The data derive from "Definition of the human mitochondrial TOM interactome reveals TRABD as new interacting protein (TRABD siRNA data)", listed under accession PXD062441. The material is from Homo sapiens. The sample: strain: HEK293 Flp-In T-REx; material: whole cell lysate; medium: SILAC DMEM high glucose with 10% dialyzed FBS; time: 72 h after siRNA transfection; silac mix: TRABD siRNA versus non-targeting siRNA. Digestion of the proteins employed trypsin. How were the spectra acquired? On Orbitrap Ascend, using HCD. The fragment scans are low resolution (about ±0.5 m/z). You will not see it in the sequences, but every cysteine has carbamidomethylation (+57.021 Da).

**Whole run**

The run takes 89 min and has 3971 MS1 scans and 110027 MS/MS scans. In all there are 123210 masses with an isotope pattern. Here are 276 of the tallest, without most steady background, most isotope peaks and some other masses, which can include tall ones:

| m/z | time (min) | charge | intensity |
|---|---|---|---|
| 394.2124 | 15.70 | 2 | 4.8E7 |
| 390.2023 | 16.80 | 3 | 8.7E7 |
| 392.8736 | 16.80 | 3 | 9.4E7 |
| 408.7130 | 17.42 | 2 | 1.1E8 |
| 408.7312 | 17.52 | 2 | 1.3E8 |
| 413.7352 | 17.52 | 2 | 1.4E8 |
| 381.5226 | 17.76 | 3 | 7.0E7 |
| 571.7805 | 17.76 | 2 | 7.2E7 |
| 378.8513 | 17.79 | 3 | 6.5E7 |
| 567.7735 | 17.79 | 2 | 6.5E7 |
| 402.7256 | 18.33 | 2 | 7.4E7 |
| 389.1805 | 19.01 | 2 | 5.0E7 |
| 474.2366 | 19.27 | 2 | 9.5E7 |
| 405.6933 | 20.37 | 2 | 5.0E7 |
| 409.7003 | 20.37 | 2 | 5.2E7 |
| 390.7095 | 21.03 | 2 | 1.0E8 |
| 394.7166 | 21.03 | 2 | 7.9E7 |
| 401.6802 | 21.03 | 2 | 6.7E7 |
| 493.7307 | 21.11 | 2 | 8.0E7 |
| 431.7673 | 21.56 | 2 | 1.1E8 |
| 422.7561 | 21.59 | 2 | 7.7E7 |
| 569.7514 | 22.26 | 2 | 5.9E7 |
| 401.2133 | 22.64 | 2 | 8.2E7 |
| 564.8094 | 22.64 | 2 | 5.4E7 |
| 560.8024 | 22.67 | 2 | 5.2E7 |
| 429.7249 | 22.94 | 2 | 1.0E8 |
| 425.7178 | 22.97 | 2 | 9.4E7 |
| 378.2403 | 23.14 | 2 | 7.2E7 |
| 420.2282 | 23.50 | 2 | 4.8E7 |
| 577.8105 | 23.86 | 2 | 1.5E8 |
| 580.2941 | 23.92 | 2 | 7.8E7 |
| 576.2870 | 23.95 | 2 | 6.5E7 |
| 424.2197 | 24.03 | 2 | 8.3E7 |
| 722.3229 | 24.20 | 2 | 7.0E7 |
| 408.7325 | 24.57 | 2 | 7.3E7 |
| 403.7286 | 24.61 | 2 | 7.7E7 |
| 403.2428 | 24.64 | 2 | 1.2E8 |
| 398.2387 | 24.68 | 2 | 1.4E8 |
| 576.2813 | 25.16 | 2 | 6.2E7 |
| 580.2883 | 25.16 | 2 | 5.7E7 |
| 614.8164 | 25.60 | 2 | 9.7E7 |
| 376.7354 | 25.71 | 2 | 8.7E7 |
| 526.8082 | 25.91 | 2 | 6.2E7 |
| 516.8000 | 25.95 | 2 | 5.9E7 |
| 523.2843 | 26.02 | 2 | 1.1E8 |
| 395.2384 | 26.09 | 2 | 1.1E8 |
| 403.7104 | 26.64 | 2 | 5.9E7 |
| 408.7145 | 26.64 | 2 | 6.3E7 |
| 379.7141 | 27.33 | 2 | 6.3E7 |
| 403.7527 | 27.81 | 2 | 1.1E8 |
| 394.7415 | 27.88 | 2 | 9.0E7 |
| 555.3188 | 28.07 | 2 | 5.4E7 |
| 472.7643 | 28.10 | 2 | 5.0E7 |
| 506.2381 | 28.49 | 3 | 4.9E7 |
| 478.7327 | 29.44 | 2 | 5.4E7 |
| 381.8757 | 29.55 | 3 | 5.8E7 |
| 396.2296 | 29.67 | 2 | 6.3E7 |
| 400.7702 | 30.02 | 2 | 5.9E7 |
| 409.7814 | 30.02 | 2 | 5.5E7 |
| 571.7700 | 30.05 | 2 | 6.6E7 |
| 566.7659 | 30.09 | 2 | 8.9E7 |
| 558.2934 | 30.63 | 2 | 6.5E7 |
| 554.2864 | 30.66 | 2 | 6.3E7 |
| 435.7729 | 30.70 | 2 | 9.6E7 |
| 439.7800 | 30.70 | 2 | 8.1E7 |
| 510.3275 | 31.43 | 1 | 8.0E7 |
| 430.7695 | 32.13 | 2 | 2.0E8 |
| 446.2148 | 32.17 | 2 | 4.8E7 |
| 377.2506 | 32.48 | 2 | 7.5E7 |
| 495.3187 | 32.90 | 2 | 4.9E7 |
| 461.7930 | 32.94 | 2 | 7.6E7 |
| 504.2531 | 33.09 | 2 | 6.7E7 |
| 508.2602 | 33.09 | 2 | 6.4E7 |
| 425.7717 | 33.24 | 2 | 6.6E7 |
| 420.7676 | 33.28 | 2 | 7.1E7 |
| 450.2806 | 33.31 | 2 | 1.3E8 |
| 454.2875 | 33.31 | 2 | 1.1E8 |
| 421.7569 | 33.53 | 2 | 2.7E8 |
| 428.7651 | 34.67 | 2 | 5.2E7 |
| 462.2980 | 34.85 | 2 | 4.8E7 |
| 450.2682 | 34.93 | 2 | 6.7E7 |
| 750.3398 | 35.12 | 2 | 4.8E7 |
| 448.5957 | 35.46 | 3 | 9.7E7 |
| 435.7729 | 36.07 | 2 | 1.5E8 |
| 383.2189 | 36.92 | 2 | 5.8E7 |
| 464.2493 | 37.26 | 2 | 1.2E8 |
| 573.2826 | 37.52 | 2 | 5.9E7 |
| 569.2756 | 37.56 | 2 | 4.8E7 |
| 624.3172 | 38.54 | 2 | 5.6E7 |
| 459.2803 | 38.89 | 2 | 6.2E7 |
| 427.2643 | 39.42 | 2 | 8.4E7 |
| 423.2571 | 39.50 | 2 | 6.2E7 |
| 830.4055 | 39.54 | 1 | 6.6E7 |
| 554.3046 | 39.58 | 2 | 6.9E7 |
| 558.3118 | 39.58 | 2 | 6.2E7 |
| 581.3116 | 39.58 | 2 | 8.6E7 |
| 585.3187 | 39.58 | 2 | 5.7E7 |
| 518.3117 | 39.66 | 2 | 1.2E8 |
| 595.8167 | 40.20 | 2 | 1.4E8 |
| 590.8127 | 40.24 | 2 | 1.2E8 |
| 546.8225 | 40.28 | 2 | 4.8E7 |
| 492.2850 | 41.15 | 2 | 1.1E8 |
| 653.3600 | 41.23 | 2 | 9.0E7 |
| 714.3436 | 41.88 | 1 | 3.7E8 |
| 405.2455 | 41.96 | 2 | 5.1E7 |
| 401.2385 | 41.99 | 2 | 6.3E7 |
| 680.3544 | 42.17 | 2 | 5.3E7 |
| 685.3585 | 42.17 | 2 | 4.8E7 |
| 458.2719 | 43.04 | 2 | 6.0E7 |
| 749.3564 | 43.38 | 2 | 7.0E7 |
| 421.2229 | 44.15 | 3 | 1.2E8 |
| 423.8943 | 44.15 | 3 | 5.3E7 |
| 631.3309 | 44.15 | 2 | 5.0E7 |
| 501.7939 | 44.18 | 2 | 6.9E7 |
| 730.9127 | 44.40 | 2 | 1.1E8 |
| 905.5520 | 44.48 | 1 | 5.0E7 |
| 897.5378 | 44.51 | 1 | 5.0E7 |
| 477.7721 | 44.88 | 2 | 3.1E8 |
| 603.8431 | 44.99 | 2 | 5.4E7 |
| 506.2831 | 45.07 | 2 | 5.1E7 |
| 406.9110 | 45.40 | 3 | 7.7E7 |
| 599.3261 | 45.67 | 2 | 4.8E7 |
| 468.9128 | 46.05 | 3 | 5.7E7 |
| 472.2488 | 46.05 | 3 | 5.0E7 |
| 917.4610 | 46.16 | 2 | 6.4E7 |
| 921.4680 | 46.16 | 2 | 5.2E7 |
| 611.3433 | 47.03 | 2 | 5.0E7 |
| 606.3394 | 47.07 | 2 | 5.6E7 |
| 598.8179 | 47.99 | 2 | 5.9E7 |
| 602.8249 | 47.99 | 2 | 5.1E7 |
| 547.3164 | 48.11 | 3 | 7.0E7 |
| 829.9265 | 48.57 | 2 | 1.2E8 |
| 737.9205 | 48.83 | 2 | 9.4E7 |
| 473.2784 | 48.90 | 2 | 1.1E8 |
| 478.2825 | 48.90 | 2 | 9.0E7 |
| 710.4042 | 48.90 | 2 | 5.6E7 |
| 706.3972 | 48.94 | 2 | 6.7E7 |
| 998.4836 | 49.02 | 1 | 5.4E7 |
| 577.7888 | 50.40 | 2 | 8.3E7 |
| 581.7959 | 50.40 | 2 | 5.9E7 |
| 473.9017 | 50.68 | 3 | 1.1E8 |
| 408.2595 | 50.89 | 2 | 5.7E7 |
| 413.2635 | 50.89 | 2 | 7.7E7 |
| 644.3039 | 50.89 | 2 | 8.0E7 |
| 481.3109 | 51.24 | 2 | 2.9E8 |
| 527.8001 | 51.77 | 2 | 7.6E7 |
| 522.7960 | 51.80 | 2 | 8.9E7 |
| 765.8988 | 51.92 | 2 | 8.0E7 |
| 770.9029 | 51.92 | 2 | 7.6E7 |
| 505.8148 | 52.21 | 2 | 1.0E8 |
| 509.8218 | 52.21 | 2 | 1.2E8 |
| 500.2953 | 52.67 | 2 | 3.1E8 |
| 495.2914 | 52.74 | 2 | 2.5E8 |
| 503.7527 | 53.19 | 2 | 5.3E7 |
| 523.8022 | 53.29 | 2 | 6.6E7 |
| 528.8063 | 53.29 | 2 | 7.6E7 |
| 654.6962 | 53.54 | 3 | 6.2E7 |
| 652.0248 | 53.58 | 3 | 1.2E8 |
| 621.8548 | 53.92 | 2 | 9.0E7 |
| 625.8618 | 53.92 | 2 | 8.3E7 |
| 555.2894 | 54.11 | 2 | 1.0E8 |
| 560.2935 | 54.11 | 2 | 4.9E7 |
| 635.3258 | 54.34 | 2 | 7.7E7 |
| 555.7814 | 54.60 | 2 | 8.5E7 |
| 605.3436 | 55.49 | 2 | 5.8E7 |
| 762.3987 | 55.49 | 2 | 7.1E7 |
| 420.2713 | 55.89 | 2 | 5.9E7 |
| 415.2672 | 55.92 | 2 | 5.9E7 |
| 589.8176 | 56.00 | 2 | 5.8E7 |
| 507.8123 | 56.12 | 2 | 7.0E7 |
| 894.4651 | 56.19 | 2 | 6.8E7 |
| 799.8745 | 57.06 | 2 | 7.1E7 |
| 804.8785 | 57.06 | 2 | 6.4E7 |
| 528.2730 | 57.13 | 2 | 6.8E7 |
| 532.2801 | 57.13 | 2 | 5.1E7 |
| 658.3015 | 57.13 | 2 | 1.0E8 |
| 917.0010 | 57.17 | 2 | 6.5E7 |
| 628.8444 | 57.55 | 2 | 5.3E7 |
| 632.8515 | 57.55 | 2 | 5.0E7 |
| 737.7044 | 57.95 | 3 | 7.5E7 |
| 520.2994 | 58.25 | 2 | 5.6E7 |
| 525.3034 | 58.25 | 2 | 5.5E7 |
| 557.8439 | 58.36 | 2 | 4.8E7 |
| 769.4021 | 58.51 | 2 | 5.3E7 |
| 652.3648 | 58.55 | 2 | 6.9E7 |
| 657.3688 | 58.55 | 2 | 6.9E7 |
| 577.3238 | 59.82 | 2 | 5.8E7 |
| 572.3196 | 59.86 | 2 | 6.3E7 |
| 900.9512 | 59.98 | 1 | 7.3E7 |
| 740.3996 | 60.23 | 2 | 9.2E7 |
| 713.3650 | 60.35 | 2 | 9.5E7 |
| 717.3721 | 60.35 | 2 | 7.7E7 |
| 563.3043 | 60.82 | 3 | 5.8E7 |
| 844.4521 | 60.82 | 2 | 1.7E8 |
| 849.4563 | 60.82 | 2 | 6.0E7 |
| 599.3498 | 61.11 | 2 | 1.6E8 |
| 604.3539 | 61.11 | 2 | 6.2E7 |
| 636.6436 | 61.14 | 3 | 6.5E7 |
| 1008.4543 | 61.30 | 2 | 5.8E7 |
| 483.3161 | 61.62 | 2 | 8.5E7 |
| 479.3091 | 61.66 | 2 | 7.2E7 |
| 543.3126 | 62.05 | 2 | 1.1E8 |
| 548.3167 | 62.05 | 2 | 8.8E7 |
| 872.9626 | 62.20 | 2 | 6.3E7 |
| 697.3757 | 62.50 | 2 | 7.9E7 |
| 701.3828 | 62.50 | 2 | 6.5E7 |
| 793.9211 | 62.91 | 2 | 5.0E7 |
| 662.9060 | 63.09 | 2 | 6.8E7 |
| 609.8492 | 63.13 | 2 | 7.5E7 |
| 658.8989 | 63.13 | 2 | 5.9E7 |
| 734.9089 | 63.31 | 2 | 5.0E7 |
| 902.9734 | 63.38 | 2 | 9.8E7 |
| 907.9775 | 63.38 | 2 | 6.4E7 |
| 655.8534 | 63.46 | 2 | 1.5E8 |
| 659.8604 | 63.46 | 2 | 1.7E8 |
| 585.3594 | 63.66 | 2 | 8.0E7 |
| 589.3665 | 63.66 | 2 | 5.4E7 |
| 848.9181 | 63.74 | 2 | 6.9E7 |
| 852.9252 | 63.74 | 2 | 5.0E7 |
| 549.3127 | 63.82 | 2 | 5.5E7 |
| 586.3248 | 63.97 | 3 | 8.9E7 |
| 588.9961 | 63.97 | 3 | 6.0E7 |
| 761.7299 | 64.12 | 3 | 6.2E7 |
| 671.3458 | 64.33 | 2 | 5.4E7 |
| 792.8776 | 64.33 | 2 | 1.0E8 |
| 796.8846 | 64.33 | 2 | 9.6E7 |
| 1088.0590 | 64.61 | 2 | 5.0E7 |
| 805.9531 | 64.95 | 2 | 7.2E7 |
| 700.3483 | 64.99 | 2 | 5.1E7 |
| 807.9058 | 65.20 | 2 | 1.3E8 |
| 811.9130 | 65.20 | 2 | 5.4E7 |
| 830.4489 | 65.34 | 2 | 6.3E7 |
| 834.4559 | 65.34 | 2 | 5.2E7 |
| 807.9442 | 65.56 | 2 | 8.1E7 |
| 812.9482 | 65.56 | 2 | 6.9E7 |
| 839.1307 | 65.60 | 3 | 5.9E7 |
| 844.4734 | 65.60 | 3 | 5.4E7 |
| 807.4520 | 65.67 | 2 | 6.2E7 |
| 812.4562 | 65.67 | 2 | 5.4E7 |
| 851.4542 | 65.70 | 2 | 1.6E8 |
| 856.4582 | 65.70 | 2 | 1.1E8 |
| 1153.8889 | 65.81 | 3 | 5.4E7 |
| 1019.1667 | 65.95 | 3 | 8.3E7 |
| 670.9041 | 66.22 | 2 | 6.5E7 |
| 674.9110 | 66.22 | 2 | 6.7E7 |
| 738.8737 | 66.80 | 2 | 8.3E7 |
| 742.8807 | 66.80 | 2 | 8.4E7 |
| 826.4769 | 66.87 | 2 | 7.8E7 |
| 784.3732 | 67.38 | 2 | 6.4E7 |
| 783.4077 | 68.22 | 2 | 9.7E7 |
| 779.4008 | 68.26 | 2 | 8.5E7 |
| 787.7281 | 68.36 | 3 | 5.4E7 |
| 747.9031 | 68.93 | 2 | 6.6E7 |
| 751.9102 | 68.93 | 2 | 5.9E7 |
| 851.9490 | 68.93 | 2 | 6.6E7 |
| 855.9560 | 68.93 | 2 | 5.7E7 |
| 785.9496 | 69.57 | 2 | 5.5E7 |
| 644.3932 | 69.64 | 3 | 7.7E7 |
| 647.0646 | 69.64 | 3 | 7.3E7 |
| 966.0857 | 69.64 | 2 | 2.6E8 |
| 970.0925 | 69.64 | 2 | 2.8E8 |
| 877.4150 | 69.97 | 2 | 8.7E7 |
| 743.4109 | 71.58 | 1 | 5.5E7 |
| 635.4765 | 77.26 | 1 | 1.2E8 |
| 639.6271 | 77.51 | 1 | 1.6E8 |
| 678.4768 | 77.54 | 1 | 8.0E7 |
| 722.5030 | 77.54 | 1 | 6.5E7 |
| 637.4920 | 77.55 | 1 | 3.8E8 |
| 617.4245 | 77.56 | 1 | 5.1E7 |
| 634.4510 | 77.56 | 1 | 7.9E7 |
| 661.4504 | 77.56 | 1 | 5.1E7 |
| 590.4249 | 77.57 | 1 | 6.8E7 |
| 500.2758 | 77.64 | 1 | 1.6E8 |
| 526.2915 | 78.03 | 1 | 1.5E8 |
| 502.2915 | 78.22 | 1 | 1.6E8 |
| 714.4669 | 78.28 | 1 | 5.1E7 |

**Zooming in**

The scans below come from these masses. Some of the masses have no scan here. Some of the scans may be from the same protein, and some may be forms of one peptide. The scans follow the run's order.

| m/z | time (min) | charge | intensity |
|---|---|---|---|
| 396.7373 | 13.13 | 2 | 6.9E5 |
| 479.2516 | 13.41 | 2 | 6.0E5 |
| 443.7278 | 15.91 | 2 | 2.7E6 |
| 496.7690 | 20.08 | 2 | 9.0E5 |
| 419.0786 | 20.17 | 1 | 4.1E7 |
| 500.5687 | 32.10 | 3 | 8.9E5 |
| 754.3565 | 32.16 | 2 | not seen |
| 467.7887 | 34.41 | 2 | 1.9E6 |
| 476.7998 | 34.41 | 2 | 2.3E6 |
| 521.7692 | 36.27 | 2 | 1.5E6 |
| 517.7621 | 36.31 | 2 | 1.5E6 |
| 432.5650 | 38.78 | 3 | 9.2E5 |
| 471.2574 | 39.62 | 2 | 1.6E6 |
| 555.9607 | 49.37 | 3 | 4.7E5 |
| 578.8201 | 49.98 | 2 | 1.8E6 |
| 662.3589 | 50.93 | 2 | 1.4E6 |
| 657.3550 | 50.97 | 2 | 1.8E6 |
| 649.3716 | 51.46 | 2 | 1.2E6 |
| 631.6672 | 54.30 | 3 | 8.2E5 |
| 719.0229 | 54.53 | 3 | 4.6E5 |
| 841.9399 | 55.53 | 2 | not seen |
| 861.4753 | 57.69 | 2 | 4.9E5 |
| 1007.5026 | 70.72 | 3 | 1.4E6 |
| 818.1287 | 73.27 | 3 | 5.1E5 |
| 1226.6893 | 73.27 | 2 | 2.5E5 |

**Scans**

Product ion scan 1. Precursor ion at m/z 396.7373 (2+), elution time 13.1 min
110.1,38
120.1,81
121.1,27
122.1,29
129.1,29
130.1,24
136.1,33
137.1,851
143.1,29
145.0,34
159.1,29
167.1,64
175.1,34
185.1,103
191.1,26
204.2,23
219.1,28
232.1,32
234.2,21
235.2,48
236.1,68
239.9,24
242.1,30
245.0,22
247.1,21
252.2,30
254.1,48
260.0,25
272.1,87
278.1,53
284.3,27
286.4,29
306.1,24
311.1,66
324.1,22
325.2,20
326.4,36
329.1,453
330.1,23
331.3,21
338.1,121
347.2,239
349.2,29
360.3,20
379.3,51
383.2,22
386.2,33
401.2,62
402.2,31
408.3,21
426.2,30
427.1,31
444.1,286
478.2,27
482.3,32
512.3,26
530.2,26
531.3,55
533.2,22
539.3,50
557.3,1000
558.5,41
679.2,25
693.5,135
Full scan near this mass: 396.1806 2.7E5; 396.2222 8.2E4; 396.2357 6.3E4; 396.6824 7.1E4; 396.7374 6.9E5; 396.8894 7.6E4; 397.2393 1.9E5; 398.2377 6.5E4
Best match: VK(+8)LDGSR(+10)
Probability: 99%
Protein: Small ribosomal subunit protein eS7 (RPS7, P62081)
Peaks accounted for:
y1-H2O: 167.1
y1: 185.1
b2-NH3: 219.1
b2: 236.1
y2-H2O: 254.1
y2: 272.1
y3-H2O: 311.1
y3: 329.1
y6-H2O++: 338.1
y6++: 347.2
b3: 349.2
y4-NH3: 427.1
y4: 444.1
y5-H2O: 539.3
y5: 557.3
y5 M+1: 558.5
y6: 693.5

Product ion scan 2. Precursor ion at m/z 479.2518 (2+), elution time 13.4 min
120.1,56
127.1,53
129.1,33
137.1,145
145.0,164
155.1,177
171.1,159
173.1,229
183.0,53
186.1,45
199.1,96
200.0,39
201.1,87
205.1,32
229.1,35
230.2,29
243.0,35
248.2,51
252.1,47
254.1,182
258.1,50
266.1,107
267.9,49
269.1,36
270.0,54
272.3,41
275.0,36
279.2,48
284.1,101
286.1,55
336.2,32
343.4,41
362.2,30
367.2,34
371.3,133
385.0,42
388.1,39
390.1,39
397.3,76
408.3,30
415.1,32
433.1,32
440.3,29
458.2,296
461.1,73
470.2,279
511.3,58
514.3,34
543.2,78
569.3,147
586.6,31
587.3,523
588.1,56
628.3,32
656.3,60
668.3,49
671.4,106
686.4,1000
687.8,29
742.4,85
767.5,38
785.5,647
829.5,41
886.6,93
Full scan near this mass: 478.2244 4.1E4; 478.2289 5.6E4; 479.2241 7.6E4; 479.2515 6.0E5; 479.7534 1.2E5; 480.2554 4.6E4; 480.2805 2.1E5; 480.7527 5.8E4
Best match: ATVVESSEK(+8)
Probability: 99%
Protein: 14-3-3 protein gamma (YWHAG, P61981)
Peaks accounted for:
y1-H2O: 137.1
a2: 145.0
y1 or b2-H2O: 155.1
b2: 173.1
b3-H2O: 254.1
y2-H2O: 266.1
b3: 272.3
y2: 284.1
b4 or y3: 371.3
y4-H2O: 440.3
y4: 458.2
precursor-H2O++: 470.2
b6-H2O: 569.3
y5: 587.3
y5 M+1: 588.1
b7-H2O: 656.3
y6-H2O: 668.3
y6: 686.4
y7: 785.5
y8: 886.6

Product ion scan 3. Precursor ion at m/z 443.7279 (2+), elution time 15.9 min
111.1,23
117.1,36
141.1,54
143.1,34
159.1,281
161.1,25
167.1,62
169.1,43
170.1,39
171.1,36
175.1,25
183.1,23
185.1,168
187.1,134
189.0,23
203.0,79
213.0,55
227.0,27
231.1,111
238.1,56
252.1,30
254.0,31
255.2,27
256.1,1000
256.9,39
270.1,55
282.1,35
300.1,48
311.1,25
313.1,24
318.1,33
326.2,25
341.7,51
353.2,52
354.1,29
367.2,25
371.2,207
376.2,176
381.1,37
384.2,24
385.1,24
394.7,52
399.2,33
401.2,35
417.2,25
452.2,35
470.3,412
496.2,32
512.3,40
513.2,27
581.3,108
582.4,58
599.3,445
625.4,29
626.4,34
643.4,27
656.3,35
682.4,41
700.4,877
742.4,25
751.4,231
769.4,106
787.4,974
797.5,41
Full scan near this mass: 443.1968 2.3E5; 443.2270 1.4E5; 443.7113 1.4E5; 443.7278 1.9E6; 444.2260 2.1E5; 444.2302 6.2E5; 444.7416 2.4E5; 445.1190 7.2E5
Best match: VSTEVDAR(+10)
Probability: 99%
Protein: Transaldolase (TALDO1, P37837)
Peaks accounted for:
a2: 159.1
y1-H2O: 167.1
b2-H2O: 169.1
y1: 185.1
b2: 187.1
y2: 256.1
b3-H2O: 270.1
y3-H2O: 353.2
y3: 371.2
b4-H2O: 399.2
b4: 417.2
y4: 470.3
y5-H2O: 581.3
y5: 599.3
y6-H2O: 682.4
y6: 700.4
y7-H2O: 769.4
y7: 787.4

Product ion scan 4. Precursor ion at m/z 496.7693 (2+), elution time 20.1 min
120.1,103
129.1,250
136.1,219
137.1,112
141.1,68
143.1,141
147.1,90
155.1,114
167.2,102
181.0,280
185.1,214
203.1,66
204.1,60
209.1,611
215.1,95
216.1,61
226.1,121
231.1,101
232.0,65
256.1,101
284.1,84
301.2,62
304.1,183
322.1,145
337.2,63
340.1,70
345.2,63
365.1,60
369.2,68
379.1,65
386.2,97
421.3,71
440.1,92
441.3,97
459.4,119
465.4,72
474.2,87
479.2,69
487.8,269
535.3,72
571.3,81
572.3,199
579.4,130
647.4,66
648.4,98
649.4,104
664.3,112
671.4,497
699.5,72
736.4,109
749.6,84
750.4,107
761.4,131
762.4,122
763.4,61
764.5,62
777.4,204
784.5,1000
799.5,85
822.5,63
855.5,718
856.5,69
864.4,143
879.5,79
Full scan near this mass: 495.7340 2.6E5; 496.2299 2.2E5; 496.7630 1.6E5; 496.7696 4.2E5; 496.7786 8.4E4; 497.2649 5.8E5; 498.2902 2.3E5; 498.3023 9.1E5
Best match: HAIVICNR(+10)
Probability: 99%
Protein: Coatomer subunit alpha (COPA, P53621)
Peaks accounted for:
y1-H2O: 167.2
a2: 181.0
y1: 185.1
b2: 209.1
b3: 322.1
b4: 421.3
y3-H2O: 441.3
precursor-H2O++: 487.8
y4: 572.3
y5: 671.4
y6: 784.5
y7: 855.5
y7 M+1: 856.5

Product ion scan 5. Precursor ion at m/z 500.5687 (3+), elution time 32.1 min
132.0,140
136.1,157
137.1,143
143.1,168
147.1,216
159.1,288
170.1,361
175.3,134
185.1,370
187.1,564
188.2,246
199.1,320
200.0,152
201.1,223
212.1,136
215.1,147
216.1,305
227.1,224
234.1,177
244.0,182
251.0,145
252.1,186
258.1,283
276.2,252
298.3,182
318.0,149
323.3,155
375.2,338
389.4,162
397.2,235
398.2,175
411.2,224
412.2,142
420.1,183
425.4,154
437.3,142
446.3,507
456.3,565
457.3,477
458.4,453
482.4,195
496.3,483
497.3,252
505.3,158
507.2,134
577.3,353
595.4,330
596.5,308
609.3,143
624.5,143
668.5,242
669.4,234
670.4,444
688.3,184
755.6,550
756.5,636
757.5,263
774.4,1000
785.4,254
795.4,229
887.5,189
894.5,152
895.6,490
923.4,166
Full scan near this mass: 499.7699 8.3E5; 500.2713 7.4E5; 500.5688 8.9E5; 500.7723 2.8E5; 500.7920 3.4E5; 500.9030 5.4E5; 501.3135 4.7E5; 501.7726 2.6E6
Best match: WLHNEDQMAVEK
Probability: 99%
Protein: Transaldolase (TALDO1, P37837)
Peaks accounted for:
y1: 147.1
W immonium: 159.1
y2-H2O: 258.1
y2: 276.2
y3: 375.2
b3: 437.3
y4: 446.3
y5: 577.3
b11-H2O++: 668.5
b6: 795.4
b7: 923.4

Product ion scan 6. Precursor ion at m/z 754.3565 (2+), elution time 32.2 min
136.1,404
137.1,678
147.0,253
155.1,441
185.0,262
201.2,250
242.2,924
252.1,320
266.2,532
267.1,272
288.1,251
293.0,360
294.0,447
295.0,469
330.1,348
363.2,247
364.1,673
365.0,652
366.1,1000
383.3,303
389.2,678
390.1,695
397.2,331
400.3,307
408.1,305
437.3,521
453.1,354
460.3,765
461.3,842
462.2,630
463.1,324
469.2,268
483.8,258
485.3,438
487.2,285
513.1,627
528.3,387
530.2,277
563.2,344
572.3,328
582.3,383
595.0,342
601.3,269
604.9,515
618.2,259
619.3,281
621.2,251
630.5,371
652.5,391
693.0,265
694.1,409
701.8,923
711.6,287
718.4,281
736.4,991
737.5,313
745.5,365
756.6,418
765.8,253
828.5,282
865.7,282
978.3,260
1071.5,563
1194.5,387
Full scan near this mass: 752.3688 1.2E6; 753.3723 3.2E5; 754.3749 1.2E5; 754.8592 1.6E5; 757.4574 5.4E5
Compared with scan 5, this peptide measures about 8.01 Da heavier. Shared peaks include that scan's b3. Shifted by that mass: scan 5's y1 to 155.1, y3 to 383.3.
Best match: WLHNEDQMAVEK(+8)
Probability: 99%
Protein: Transaldolase (TALDO1, P37837)
Peaks accounted for:
y1-H2O: 137.1
y1: 155.1
y3: 383.3
b3: 437.3
y10++: 604.9
precursor-H2O++: 745.5
y7: 828.5
y9: 1071.5

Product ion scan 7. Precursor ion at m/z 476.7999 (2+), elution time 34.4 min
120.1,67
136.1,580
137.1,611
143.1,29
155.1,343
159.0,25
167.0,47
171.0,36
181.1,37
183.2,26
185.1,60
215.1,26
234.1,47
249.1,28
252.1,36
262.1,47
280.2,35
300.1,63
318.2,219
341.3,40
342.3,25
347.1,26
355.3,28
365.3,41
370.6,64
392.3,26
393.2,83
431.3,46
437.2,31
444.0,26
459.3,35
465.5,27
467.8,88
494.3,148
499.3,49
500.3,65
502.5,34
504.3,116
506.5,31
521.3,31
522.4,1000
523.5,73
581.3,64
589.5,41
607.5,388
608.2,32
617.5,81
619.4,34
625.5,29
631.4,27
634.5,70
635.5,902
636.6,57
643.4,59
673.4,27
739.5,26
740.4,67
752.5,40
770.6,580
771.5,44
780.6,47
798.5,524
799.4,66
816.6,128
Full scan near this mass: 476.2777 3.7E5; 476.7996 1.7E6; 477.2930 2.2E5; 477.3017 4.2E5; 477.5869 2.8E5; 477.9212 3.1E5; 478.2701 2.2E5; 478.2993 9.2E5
Best match: R(+10)LIELYK(+8)
Probability: 99%
Protein: Transaldolase (TALDO1, P37837)
Peaks accounted for:
Y immonium: 136.1
y1-H2O: 137.1
y1: 155.1
a2: 252.1
b2: 280.2
y2-H2O: 300.1
y2: 318.2
a3: 365.3
b3: 393.2
y3: 431.3
precursor-H2O++: 467.8
a4: 494.3
b4-H2O: 504.3
b4: 522.4
b4 M+1: 523.5
b5-H2O: 617.5
b5: 635.5
b5 M+1: 636.6
y5: 673.4
b6: 798.5
b6 M+1: 799.4

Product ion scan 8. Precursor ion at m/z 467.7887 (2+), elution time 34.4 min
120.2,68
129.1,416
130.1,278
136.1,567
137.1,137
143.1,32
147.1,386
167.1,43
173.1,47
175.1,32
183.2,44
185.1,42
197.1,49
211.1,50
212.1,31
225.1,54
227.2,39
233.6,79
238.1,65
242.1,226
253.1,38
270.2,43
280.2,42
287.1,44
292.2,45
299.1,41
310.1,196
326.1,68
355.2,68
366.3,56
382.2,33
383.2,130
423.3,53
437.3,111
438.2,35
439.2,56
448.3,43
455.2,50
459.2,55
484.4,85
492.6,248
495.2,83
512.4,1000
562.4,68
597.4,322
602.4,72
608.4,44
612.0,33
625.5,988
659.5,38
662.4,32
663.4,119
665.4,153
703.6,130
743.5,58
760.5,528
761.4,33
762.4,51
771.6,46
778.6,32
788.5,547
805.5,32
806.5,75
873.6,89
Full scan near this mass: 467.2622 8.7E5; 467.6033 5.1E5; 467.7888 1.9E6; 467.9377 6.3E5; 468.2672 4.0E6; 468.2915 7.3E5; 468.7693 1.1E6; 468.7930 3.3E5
Best match: RLIELYK
Probability: 99%
Protein: Transaldolase (TALDO1, P37837)
Peaks accounted for:
a1: 129.1
Y immonium: 136.1
y1: 147.1
a2: 242.1
b2: 270.2
y2-H2O: 292.2
y2: 310.1
b3-NH3: 366.3
b3: 383.2
y3: 423.3
a4: 484.4
b4-NH3: 495.2
b4: 512.4
b5-NH3: 608.4
b5: 625.5
y5: 665.4
a6 or y6-H2O: 760.5
y6: 778.6
b6: 788.5

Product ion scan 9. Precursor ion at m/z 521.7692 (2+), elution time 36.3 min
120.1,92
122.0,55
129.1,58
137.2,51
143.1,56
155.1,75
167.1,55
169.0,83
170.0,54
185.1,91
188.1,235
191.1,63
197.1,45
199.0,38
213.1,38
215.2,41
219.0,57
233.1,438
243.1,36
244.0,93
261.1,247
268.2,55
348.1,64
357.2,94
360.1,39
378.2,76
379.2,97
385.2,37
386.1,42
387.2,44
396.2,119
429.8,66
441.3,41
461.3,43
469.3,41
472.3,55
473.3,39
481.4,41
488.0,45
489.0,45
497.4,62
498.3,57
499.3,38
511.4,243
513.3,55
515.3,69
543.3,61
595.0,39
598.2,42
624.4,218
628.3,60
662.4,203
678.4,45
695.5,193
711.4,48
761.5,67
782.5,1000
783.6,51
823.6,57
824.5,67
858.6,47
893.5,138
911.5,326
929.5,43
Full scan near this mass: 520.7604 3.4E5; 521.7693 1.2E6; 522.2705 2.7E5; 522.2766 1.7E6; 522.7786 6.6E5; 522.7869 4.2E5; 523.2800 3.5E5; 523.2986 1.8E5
Best match: MESALDQLK(+8)
Probability: 99%
Protein: Transaldolase (TALDO1, P37837)
Peaks accounted for:
y1-H2O: 137.2
y1: 155.1
a2: 233.1
b2-H2O: 243.1
b2: 261.1
y2: 268.2
b3: 348.1
y3-NH3: 379.2
y3: 396.2
y4: 511.4
y5: 624.4
y6-NH3: 678.4
y6: 695.5
y7: 782.5
y7 M+1: 783.6
y8-H2O: 893.5
y8: 911.5

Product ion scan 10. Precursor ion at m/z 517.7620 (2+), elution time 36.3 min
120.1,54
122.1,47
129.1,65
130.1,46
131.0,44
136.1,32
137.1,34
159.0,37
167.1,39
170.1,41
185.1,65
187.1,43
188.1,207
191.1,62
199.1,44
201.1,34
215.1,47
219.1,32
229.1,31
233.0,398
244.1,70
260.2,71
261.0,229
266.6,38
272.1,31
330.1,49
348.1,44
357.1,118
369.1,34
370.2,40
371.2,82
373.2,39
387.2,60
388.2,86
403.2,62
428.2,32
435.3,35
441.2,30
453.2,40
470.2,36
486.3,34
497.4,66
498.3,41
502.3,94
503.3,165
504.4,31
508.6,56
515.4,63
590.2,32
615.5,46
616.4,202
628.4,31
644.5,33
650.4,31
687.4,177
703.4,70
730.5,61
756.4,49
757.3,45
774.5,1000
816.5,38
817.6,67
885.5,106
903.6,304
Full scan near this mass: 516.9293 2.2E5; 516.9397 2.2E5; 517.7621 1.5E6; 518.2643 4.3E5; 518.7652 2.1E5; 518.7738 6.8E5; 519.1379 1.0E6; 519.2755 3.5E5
Relative to scan 9, this peptide measures about 8.01 Da lighter. Recurring here: scan 9's b2 and b3. Shifted by that mass: scan 9's y2 to 260.2, y3 to 388.2, y4 to 503.3, y5 to 616.4, y6 to 687.4.
Best match: MESALDQLK
Probability: 99%
Protein: Transaldolase (TALDO1, P37837)
Peaks accounted for:
y1-H2O: 129.1
a2: 233.0
y2: 260.2
b2: 261.0
b3-H2O: 330.1
b3: 348.1
y3-NH3: 371.2
y3: 388.2
y4-NH3: 486.3
y4: 503.3
y4 M+1: 504.4
y5: 616.4
y6: 687.4
y7-H2O: 756.4
y7: 774.5
y8-H2O: 885.5
y8: 903.6

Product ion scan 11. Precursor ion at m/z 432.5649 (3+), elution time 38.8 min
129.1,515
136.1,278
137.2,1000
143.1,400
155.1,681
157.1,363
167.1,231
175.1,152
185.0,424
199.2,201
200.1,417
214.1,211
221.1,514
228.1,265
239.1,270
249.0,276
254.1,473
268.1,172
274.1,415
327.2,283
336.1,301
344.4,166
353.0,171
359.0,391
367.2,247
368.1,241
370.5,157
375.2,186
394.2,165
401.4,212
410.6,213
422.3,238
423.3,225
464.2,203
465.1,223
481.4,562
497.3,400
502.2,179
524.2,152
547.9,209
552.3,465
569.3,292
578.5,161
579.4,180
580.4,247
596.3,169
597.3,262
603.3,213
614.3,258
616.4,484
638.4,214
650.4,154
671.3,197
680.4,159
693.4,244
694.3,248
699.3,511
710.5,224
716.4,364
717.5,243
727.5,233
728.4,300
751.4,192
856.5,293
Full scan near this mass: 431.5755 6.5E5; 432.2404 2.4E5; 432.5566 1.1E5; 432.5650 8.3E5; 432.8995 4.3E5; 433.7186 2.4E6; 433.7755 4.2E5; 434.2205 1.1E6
Best match: SNTHEFVNLVK(+8)
Probability: 99%
Protein: Vacuolar protein sorting-associated protein 26A (VPS26A, O75436)
Peaks accounted for:
y1-H2O: 137.2
y1: 155.1
b2-NH3: 185.0
y2: 254.1
b6++: 359.0
y3: 367.2
y4: 481.4
y8++: 497.3
y9++: 547.9
b5: 569.3
y5: 580.4
y6-NH3: 710.5
b6: 716.4
y6: 727.5
y7: 856.5

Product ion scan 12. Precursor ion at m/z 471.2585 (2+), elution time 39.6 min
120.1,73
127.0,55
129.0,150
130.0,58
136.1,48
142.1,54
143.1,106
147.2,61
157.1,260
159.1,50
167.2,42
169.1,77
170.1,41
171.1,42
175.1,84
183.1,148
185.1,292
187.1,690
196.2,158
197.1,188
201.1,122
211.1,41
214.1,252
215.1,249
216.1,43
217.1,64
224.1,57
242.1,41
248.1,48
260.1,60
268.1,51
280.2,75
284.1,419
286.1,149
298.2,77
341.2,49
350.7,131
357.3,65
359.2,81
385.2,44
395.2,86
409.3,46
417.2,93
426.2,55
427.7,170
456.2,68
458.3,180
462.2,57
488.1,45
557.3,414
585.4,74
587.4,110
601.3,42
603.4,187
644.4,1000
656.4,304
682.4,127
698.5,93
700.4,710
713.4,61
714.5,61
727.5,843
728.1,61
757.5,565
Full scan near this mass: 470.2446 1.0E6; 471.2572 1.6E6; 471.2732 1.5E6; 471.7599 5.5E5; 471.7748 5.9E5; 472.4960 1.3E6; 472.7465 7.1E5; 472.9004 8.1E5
Best match: DVAVMQLR(+10)
Probability: 99%
Protein: Coatomer subunit alpha (COPA, P53621)
Peaks accounted for:
y1-H2O: 167.2
y1: 185.1
a2: 187.1
b2-H2O: 197.1
b2: 215.1
b3-H2O: 268.1
y2-H2O: 280.2
b3: 286.1
y2: 298.2
a4: 357.3
b4: 385.2
y3-NH3: 409.3
y3: 426.2
y4: 557.3
b6: 644.4
y5: 656.4
y6: 727.5
b7: 757.5

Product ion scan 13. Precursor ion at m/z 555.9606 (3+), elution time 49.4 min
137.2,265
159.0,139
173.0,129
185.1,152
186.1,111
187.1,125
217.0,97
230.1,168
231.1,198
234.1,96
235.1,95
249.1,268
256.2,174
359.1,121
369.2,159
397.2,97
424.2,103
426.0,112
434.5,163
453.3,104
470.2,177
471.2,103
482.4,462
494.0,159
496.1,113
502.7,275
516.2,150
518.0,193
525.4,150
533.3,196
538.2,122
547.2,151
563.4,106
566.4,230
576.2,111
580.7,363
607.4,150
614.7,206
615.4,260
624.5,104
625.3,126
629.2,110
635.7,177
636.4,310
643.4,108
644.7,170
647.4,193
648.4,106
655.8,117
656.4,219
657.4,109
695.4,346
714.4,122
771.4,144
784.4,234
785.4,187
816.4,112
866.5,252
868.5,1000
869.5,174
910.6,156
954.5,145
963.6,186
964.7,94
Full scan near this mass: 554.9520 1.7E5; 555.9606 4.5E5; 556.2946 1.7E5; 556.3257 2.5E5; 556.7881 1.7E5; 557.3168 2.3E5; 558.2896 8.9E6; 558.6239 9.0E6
Best match: EFTQGVK(+8)PDWTIAR(+10)
Probability: 99%
Protein: m-AAA protease-interacting protein 1, mitochondrial (MAIP1, Q8WWC4)
Peaks accounted for:
W immonium: 159.0
y1: 185.1
a2: 249.1
y2: 256.2
y3: 369.2
y4-NH3: 453.3
y4: 470.2
b5: 563.4
y10++: 580.7
y5: 656.4
y5 M+1: 657.4
y12++: 695.4
y6: 771.4
y7: 868.5
y7 M+1: 869.5

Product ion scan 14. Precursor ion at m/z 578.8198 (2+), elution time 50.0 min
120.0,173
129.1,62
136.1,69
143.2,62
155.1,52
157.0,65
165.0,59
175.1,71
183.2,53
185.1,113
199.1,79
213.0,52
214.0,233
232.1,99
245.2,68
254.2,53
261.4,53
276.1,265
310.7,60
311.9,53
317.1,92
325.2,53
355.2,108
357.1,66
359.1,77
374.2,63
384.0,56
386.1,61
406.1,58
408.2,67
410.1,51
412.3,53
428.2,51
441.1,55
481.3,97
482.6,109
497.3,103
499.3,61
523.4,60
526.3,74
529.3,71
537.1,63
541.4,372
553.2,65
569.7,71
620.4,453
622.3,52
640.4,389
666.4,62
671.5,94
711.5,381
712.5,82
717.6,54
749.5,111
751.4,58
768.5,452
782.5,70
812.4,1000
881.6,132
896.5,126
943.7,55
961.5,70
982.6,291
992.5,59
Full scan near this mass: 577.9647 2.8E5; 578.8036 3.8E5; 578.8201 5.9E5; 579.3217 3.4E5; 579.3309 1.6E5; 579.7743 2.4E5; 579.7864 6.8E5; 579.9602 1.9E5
Best match: SSGLTAVWVAR(+10)
Probability: 99%
Protein: Coatomer subunit alpha (COPA, P53621)
Peaks accounted for:
b2: 175.1
y1: 185.1
b3-H2O: 214.0
b3: 232.1
a4: 317.1
y3: 355.2
b5-H2O: 428.2
b6-H2O: 499.3
y4-H2O: 523.4
y4: 541.4
y5: 640.4
y6: 711.5
y6 M+1: 712.5
y7: 812.4
y9: 982.6

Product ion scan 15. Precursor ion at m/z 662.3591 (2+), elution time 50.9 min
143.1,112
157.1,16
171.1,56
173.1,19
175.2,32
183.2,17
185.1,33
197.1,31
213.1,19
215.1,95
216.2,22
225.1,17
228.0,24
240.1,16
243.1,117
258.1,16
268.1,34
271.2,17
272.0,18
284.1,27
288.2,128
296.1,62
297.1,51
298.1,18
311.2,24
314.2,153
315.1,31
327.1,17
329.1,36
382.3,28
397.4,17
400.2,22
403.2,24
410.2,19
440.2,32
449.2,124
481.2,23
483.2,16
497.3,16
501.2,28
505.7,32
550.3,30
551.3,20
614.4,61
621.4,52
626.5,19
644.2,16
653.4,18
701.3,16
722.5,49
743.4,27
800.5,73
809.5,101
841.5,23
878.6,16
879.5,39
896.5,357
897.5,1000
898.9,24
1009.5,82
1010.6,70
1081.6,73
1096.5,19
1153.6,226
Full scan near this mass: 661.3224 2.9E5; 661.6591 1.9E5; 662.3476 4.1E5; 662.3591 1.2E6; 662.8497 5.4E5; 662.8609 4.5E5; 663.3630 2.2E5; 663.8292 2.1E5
Best match: ELALPGELTQSR(+10)
Probability: 99%
Protein: Vacuolar protein sorting-associated protein 26A (VPS26A, O75436)
Peaks accounted for:
y1: 185.1
a2: 215.1
b2: 243.1
b3-H2O: 296.1
b3: 314.2
y3-H2O: 382.3
y3: 400.2
y8++: 449.2
y4: 501.2
y9++: 505.7
y5: 614.4
y6: 743.4
y7: 800.5
y8-H2O: 879.5
a9: 896.5
y8: 897.5
y10: 1081.6

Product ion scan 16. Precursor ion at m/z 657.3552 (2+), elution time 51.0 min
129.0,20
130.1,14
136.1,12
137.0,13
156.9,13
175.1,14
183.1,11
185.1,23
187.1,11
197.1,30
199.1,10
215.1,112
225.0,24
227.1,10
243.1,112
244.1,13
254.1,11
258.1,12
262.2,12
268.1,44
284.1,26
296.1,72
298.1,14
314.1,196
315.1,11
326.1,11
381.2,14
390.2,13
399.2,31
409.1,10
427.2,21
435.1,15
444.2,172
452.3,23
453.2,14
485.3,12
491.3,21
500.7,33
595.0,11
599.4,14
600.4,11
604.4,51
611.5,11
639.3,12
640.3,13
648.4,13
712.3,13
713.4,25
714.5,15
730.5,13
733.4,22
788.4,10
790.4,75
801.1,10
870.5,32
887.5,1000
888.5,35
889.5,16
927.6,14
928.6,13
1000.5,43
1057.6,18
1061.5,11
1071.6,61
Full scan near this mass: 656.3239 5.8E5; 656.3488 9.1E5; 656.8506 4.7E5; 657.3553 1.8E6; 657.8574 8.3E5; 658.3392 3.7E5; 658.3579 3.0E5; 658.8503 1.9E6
Compared with scan 15, this peptide measures about 10.01 Da lighter. Recurring here: that scan's b2 and b3. Shifted by that mass: that scan's y4 to 491.3, y5 to 604.4, y6 to 733.4, y7 to 790.4, y8 to 887.5.
Best match: ELALPGELTQSR
Probability: 99%
Protein: Vacuolar protein sorting-associated protein 26A (VPS26A, O75436)
Peaks accounted for:
a2: 215.1
b2-H2O: 225.0
b2: 243.1
b3-H2O: 296.1
b3: 314.1
a4: 399.2
b4: 427.2
y8++: 444.2
y4: 491.3
y9++: 500.7
y5: 604.4
y6: 733.4
y7: 790.4
y8-NH3: 870.5
y8: 887.5
y8 M+1: 888.5
y9: 1000.5
y10: 1071.6

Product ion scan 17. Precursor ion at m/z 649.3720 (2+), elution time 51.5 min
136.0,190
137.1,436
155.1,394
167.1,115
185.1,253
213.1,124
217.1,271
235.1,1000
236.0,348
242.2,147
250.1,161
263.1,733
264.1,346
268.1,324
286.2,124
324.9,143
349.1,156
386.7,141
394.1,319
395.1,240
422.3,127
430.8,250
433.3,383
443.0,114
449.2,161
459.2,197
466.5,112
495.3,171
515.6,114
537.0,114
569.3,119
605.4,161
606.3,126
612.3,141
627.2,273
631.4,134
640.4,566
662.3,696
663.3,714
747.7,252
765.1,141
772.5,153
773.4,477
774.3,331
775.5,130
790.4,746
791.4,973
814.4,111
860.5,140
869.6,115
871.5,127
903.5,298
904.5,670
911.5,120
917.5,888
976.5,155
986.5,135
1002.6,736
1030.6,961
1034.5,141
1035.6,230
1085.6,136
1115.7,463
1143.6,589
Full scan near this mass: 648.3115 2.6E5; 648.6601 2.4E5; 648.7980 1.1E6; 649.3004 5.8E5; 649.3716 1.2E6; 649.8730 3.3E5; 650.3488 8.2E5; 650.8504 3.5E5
Best match: R(+10)TPFGAYGGLLK(+8)
Probability: 99%
Protein: 3-ketoacyl-CoA thiolase, mitochondrial (ACAA2, P42765)
Peaks accounted for:
Y immonium: 136.0
y1-H2O: 137.1
y1: 155.1
b2-H2O: 250.1
b2 or y2: 268.1
b8++: 430.8
y5: 495.3
b5: 569.3
a6: 612.3
precursor-H2O++: 640.4
b8: 860.5
b9: 917.5
y10: 1030.6
b11: 1143.6

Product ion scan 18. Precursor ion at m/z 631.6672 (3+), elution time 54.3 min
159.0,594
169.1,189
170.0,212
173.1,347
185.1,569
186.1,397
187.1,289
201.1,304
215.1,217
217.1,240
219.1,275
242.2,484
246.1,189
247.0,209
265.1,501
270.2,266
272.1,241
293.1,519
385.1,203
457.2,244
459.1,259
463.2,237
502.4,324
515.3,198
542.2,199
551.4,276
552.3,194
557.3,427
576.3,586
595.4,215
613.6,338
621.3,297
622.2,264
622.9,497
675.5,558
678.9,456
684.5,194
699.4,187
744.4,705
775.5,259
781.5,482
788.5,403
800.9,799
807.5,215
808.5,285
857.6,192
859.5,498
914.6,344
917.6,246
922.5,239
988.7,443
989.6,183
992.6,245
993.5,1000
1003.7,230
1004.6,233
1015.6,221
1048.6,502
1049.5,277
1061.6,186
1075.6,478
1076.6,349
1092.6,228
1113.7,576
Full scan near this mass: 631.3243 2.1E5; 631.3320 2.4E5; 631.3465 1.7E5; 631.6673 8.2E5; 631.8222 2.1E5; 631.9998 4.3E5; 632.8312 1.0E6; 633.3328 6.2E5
Best match: YEIMDGAPVK(+8)GESIPIR(+10)
Probability: 99%
Protein: Vacuolar protein sorting-associated protein 26A (VPS26A, O75436)
Peaks accounted for:
y1: 185.1
a2: 265.1
b2: 293.1
y8++: 459.1
y10++ or b10++: 557.3
y5: 595.4
y12++: 621.3
y13++: 678.9
b13-H2O++: 684.5
y14++: 744.4
y7: 781.5
y15++: 800.9
y8: 917.6
y10: 1113.7

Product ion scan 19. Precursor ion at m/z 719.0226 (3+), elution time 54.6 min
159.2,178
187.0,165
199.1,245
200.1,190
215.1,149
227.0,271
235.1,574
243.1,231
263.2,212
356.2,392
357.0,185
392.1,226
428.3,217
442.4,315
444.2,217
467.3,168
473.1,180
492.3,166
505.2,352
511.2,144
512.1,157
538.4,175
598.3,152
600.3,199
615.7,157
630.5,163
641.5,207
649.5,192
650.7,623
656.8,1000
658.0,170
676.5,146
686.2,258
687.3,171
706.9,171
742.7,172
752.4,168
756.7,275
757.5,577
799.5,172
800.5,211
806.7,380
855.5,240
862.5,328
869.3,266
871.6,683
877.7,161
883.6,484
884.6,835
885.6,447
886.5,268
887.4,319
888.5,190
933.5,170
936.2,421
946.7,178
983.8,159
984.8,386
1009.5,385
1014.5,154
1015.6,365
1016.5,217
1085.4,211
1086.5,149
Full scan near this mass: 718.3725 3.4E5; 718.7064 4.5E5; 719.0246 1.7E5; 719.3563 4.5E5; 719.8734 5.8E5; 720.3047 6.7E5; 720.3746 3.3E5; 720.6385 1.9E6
Best match: unidentified

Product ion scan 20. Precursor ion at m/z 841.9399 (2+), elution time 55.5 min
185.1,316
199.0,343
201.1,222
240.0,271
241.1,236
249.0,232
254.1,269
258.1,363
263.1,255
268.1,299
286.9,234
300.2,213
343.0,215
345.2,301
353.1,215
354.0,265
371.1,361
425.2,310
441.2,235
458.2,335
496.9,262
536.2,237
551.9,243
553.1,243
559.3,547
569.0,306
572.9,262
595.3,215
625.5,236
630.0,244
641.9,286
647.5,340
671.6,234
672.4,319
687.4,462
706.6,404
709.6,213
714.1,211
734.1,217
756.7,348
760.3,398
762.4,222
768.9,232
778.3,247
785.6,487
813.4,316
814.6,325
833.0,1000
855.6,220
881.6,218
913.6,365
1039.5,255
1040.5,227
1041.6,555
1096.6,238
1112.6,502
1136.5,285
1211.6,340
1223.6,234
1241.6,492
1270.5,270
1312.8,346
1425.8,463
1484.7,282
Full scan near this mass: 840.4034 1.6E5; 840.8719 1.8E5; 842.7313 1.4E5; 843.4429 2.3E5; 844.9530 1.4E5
Best match: QEIAEAQQLITICR(+10)
Probability: 99%
Protein: Coatomer subunit alpha (COPA, P53621)
Peaks accounted for:
y1: 185.1
b2-H2O: 240.0
b2: 258.1
y2: 345.2
b3-H2O: 353.1
b3: 371.1
b4-NH3: 425.2
y3-NH3: 441.2
y3: 458.2
b5-H2O: 553.1
y4: 559.3
y5: 672.4
y13-H2O++: 768.9
y6: 785.6
precursor-H2O++: 833.0
y7: 913.6
y8: 1041.6
a10: 1096.6
y9: 1112.6
y10-H2O: 1223.6
y10: 1241.6
y11: 1312.8
y12: 1425.8

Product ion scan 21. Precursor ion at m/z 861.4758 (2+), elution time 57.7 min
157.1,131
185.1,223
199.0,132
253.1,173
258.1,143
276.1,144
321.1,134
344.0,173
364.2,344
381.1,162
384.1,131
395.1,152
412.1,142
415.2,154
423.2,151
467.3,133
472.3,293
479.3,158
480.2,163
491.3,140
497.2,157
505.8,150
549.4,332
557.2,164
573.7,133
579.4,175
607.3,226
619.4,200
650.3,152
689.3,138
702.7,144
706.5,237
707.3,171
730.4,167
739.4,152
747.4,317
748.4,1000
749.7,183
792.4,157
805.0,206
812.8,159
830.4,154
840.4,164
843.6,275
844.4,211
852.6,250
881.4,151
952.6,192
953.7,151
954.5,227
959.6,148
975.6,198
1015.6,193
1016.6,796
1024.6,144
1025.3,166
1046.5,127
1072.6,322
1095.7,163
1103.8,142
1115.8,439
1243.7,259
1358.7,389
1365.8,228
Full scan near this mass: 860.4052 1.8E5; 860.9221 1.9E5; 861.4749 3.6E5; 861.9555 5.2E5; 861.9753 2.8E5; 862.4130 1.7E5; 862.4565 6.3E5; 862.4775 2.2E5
Best match: LLHDQVGVIQFGPYK(+8)
Probability: 99%
Protein: Coatomer subunit alpha (COPA, P53621)
Peaks accounted for:
b3: 364.2
y3: 415.2
y4: 472.3
b4: 479.3
a5: 579.4
b5: 607.3
y5: 619.4
b6-NH3: 689.3
b6: 706.5
y6-NH3: 730.4
y6: 747.4
y13++: 748.4
y14++: 805.0
precursor-H2O++: 852.6
y8: 959.6
b9: 975.6
y9: 1016.6
b10: 1103.8
y10: 1115.8
y11: 1243.7
y12: 1358.7

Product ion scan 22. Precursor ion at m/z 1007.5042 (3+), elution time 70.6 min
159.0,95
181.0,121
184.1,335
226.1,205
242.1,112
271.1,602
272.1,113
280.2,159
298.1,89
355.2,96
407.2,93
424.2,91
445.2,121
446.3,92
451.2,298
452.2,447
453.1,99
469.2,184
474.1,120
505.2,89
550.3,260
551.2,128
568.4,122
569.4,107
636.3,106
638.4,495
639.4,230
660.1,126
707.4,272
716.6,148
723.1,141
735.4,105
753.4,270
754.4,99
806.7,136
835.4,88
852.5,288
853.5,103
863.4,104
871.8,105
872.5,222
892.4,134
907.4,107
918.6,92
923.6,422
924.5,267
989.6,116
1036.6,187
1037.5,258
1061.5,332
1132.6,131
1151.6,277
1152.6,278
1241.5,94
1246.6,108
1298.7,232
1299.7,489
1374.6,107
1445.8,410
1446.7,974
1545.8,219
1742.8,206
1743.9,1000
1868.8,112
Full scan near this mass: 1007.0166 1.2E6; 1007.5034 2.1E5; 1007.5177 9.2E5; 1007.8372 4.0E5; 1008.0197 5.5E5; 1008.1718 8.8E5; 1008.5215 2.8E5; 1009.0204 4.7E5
Best match: LGLALNYSVFYYEIQNAPEQACHLAK(+8)
Probability: 90%
Protein: 14-3-3 protein gamma (YWHAG, P61981)
Peaks accounted for:
y2: 226.1
b4: 355.2
y5: 636.3
y6: 707.4
y13-H2O++: 735.4
y7: 835.4
y17-H2O++: 1036.6
y9: 1061.5
y10: 1132.6
b11: 1241.5
y11: 1246.6
y12: 1374.6

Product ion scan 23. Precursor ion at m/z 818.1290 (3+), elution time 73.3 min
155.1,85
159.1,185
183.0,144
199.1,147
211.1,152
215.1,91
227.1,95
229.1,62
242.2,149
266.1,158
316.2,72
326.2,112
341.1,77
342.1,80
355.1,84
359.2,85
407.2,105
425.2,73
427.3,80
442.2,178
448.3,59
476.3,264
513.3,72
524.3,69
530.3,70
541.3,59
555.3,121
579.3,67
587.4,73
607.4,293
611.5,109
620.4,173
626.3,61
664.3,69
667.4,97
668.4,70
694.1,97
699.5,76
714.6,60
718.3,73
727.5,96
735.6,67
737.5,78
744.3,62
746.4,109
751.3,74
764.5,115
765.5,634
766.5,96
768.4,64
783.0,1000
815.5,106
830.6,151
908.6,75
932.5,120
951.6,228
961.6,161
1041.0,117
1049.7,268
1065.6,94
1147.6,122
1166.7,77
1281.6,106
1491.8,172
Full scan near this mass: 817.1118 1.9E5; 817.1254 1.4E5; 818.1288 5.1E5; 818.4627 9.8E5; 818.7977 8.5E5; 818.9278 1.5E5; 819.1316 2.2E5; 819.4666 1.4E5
Best match: LLQPPAPIMPLDTNWPLLTVSK(+8)
Probability: 99%
Protein: Coatomer subunit alpha (COPA, P53621)
Peaks accounted for:
y1: 155.1
W immonium: 159.1
a2: 199.1
b2: 227.1
y2: 242.2
y3: 341.1
b3: 355.1
b7++: 359.2
y4-NH3: 425.2
y4: 442.2
y8++: 476.3
y5: 555.3
b6: 620.4
b7-H2O: 699.5
y13-H2O++: 737.5
y13++: 746.4
b14++: 751.3
y7: 765.5
y7 M+1: 766.5
b8: 830.6
y8: 951.6
b9: 961.6
y19++: 1049.7
y9: 1065.6
y10: 1166.7
y11: 1281.6
y13: 1491.8

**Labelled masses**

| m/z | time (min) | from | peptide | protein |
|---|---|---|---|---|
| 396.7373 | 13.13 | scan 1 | VK(+8)LDGSR(+10) | RPS7 |
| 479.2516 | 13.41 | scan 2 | ATVVESSEK(+8) | YWHAG |
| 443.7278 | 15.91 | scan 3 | VSTEVDAR(+10) | TALDO1 |
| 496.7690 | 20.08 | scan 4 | HAIVICNR(+10) | COPA |
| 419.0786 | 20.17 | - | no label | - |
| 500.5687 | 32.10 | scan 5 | WLHNEDQMAVEK | TALDO1 |
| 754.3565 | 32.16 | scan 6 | WLHNEDQMAVEK(+8) | TALDO1 |
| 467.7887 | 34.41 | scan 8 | RLIELYK | TALDO1 |
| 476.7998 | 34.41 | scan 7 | R(+10)LIELYK(+8) | TALDO1 |
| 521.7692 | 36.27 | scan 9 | MESALDQLK(+8) | TALDO1 |
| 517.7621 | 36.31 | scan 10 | MESALDQLK | TALDO1 |
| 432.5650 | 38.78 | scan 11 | SNTHEFVNLVK(+8) | VPS26A |
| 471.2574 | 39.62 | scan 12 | DVAVMQLR(+10) | COPA |
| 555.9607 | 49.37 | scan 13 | EFTQGVK(+8)PDWTIAR(+10) | MAIP1 |
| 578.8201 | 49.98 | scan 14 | SSGLTAVWVAR(+10) | COPA |
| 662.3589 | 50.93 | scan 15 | ELALPGELTQSR(+10) | VPS26A |
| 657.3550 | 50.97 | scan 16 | ELALPGELTQSR | VPS26A |
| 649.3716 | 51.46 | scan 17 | R(+10)TPFGAYGGLLK(+8) | ACAA2 |
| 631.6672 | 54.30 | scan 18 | YEIMDGAPVK(+8)GESIPIR(+10) | VPS26A |
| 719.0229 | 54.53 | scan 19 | no label | - |
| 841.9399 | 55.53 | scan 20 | QEIAEAQQLITICR(+10) | COPA |
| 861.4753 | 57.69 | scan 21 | LLHDQVGVIQFGPYK(+8) | COPA |
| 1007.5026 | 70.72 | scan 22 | LGLALNYSVFYYEIQNAPEQACHLAK(+8) | YWHAG |
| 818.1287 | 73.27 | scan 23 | LLQPPAPIMPLDTNWPLLTVSK(+8) | COPA |
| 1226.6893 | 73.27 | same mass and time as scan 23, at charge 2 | LLQPPAPIMPLDTNWPLLTVSK(+8) | COPA |

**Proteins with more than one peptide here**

- Scans 2 and 22: 2 peptides of 14-3-3 protein gamma (YWHAG, P61981). These scans cover residues 144-152 and 173-198 of its 247 residues.
- Scans 3, 5, 6, 7, 8, 9 and 10: 4 peptides of Transaldolase (TALDO1, P37837). These scans cover residues 11-19, 103-110, 124-130 and 296-307 of its 337 residues.
- Scans 4, 12, 14, 20, 21 and 23: 6 peptides of Coatomer subunit alpha (COPA, P53621). These scans cover residues 351-358, 413-423, 509-516, 794-815, 942-956 and 1045-1058 of its 1224 residues.
- Scans 11, 15, 16 and 18: 3 peptides of Vacuolar protein sorting-associated protein 26A (VPS26A, O75436). These scans cover residues 83-105 and 233-249 of its 327 residues.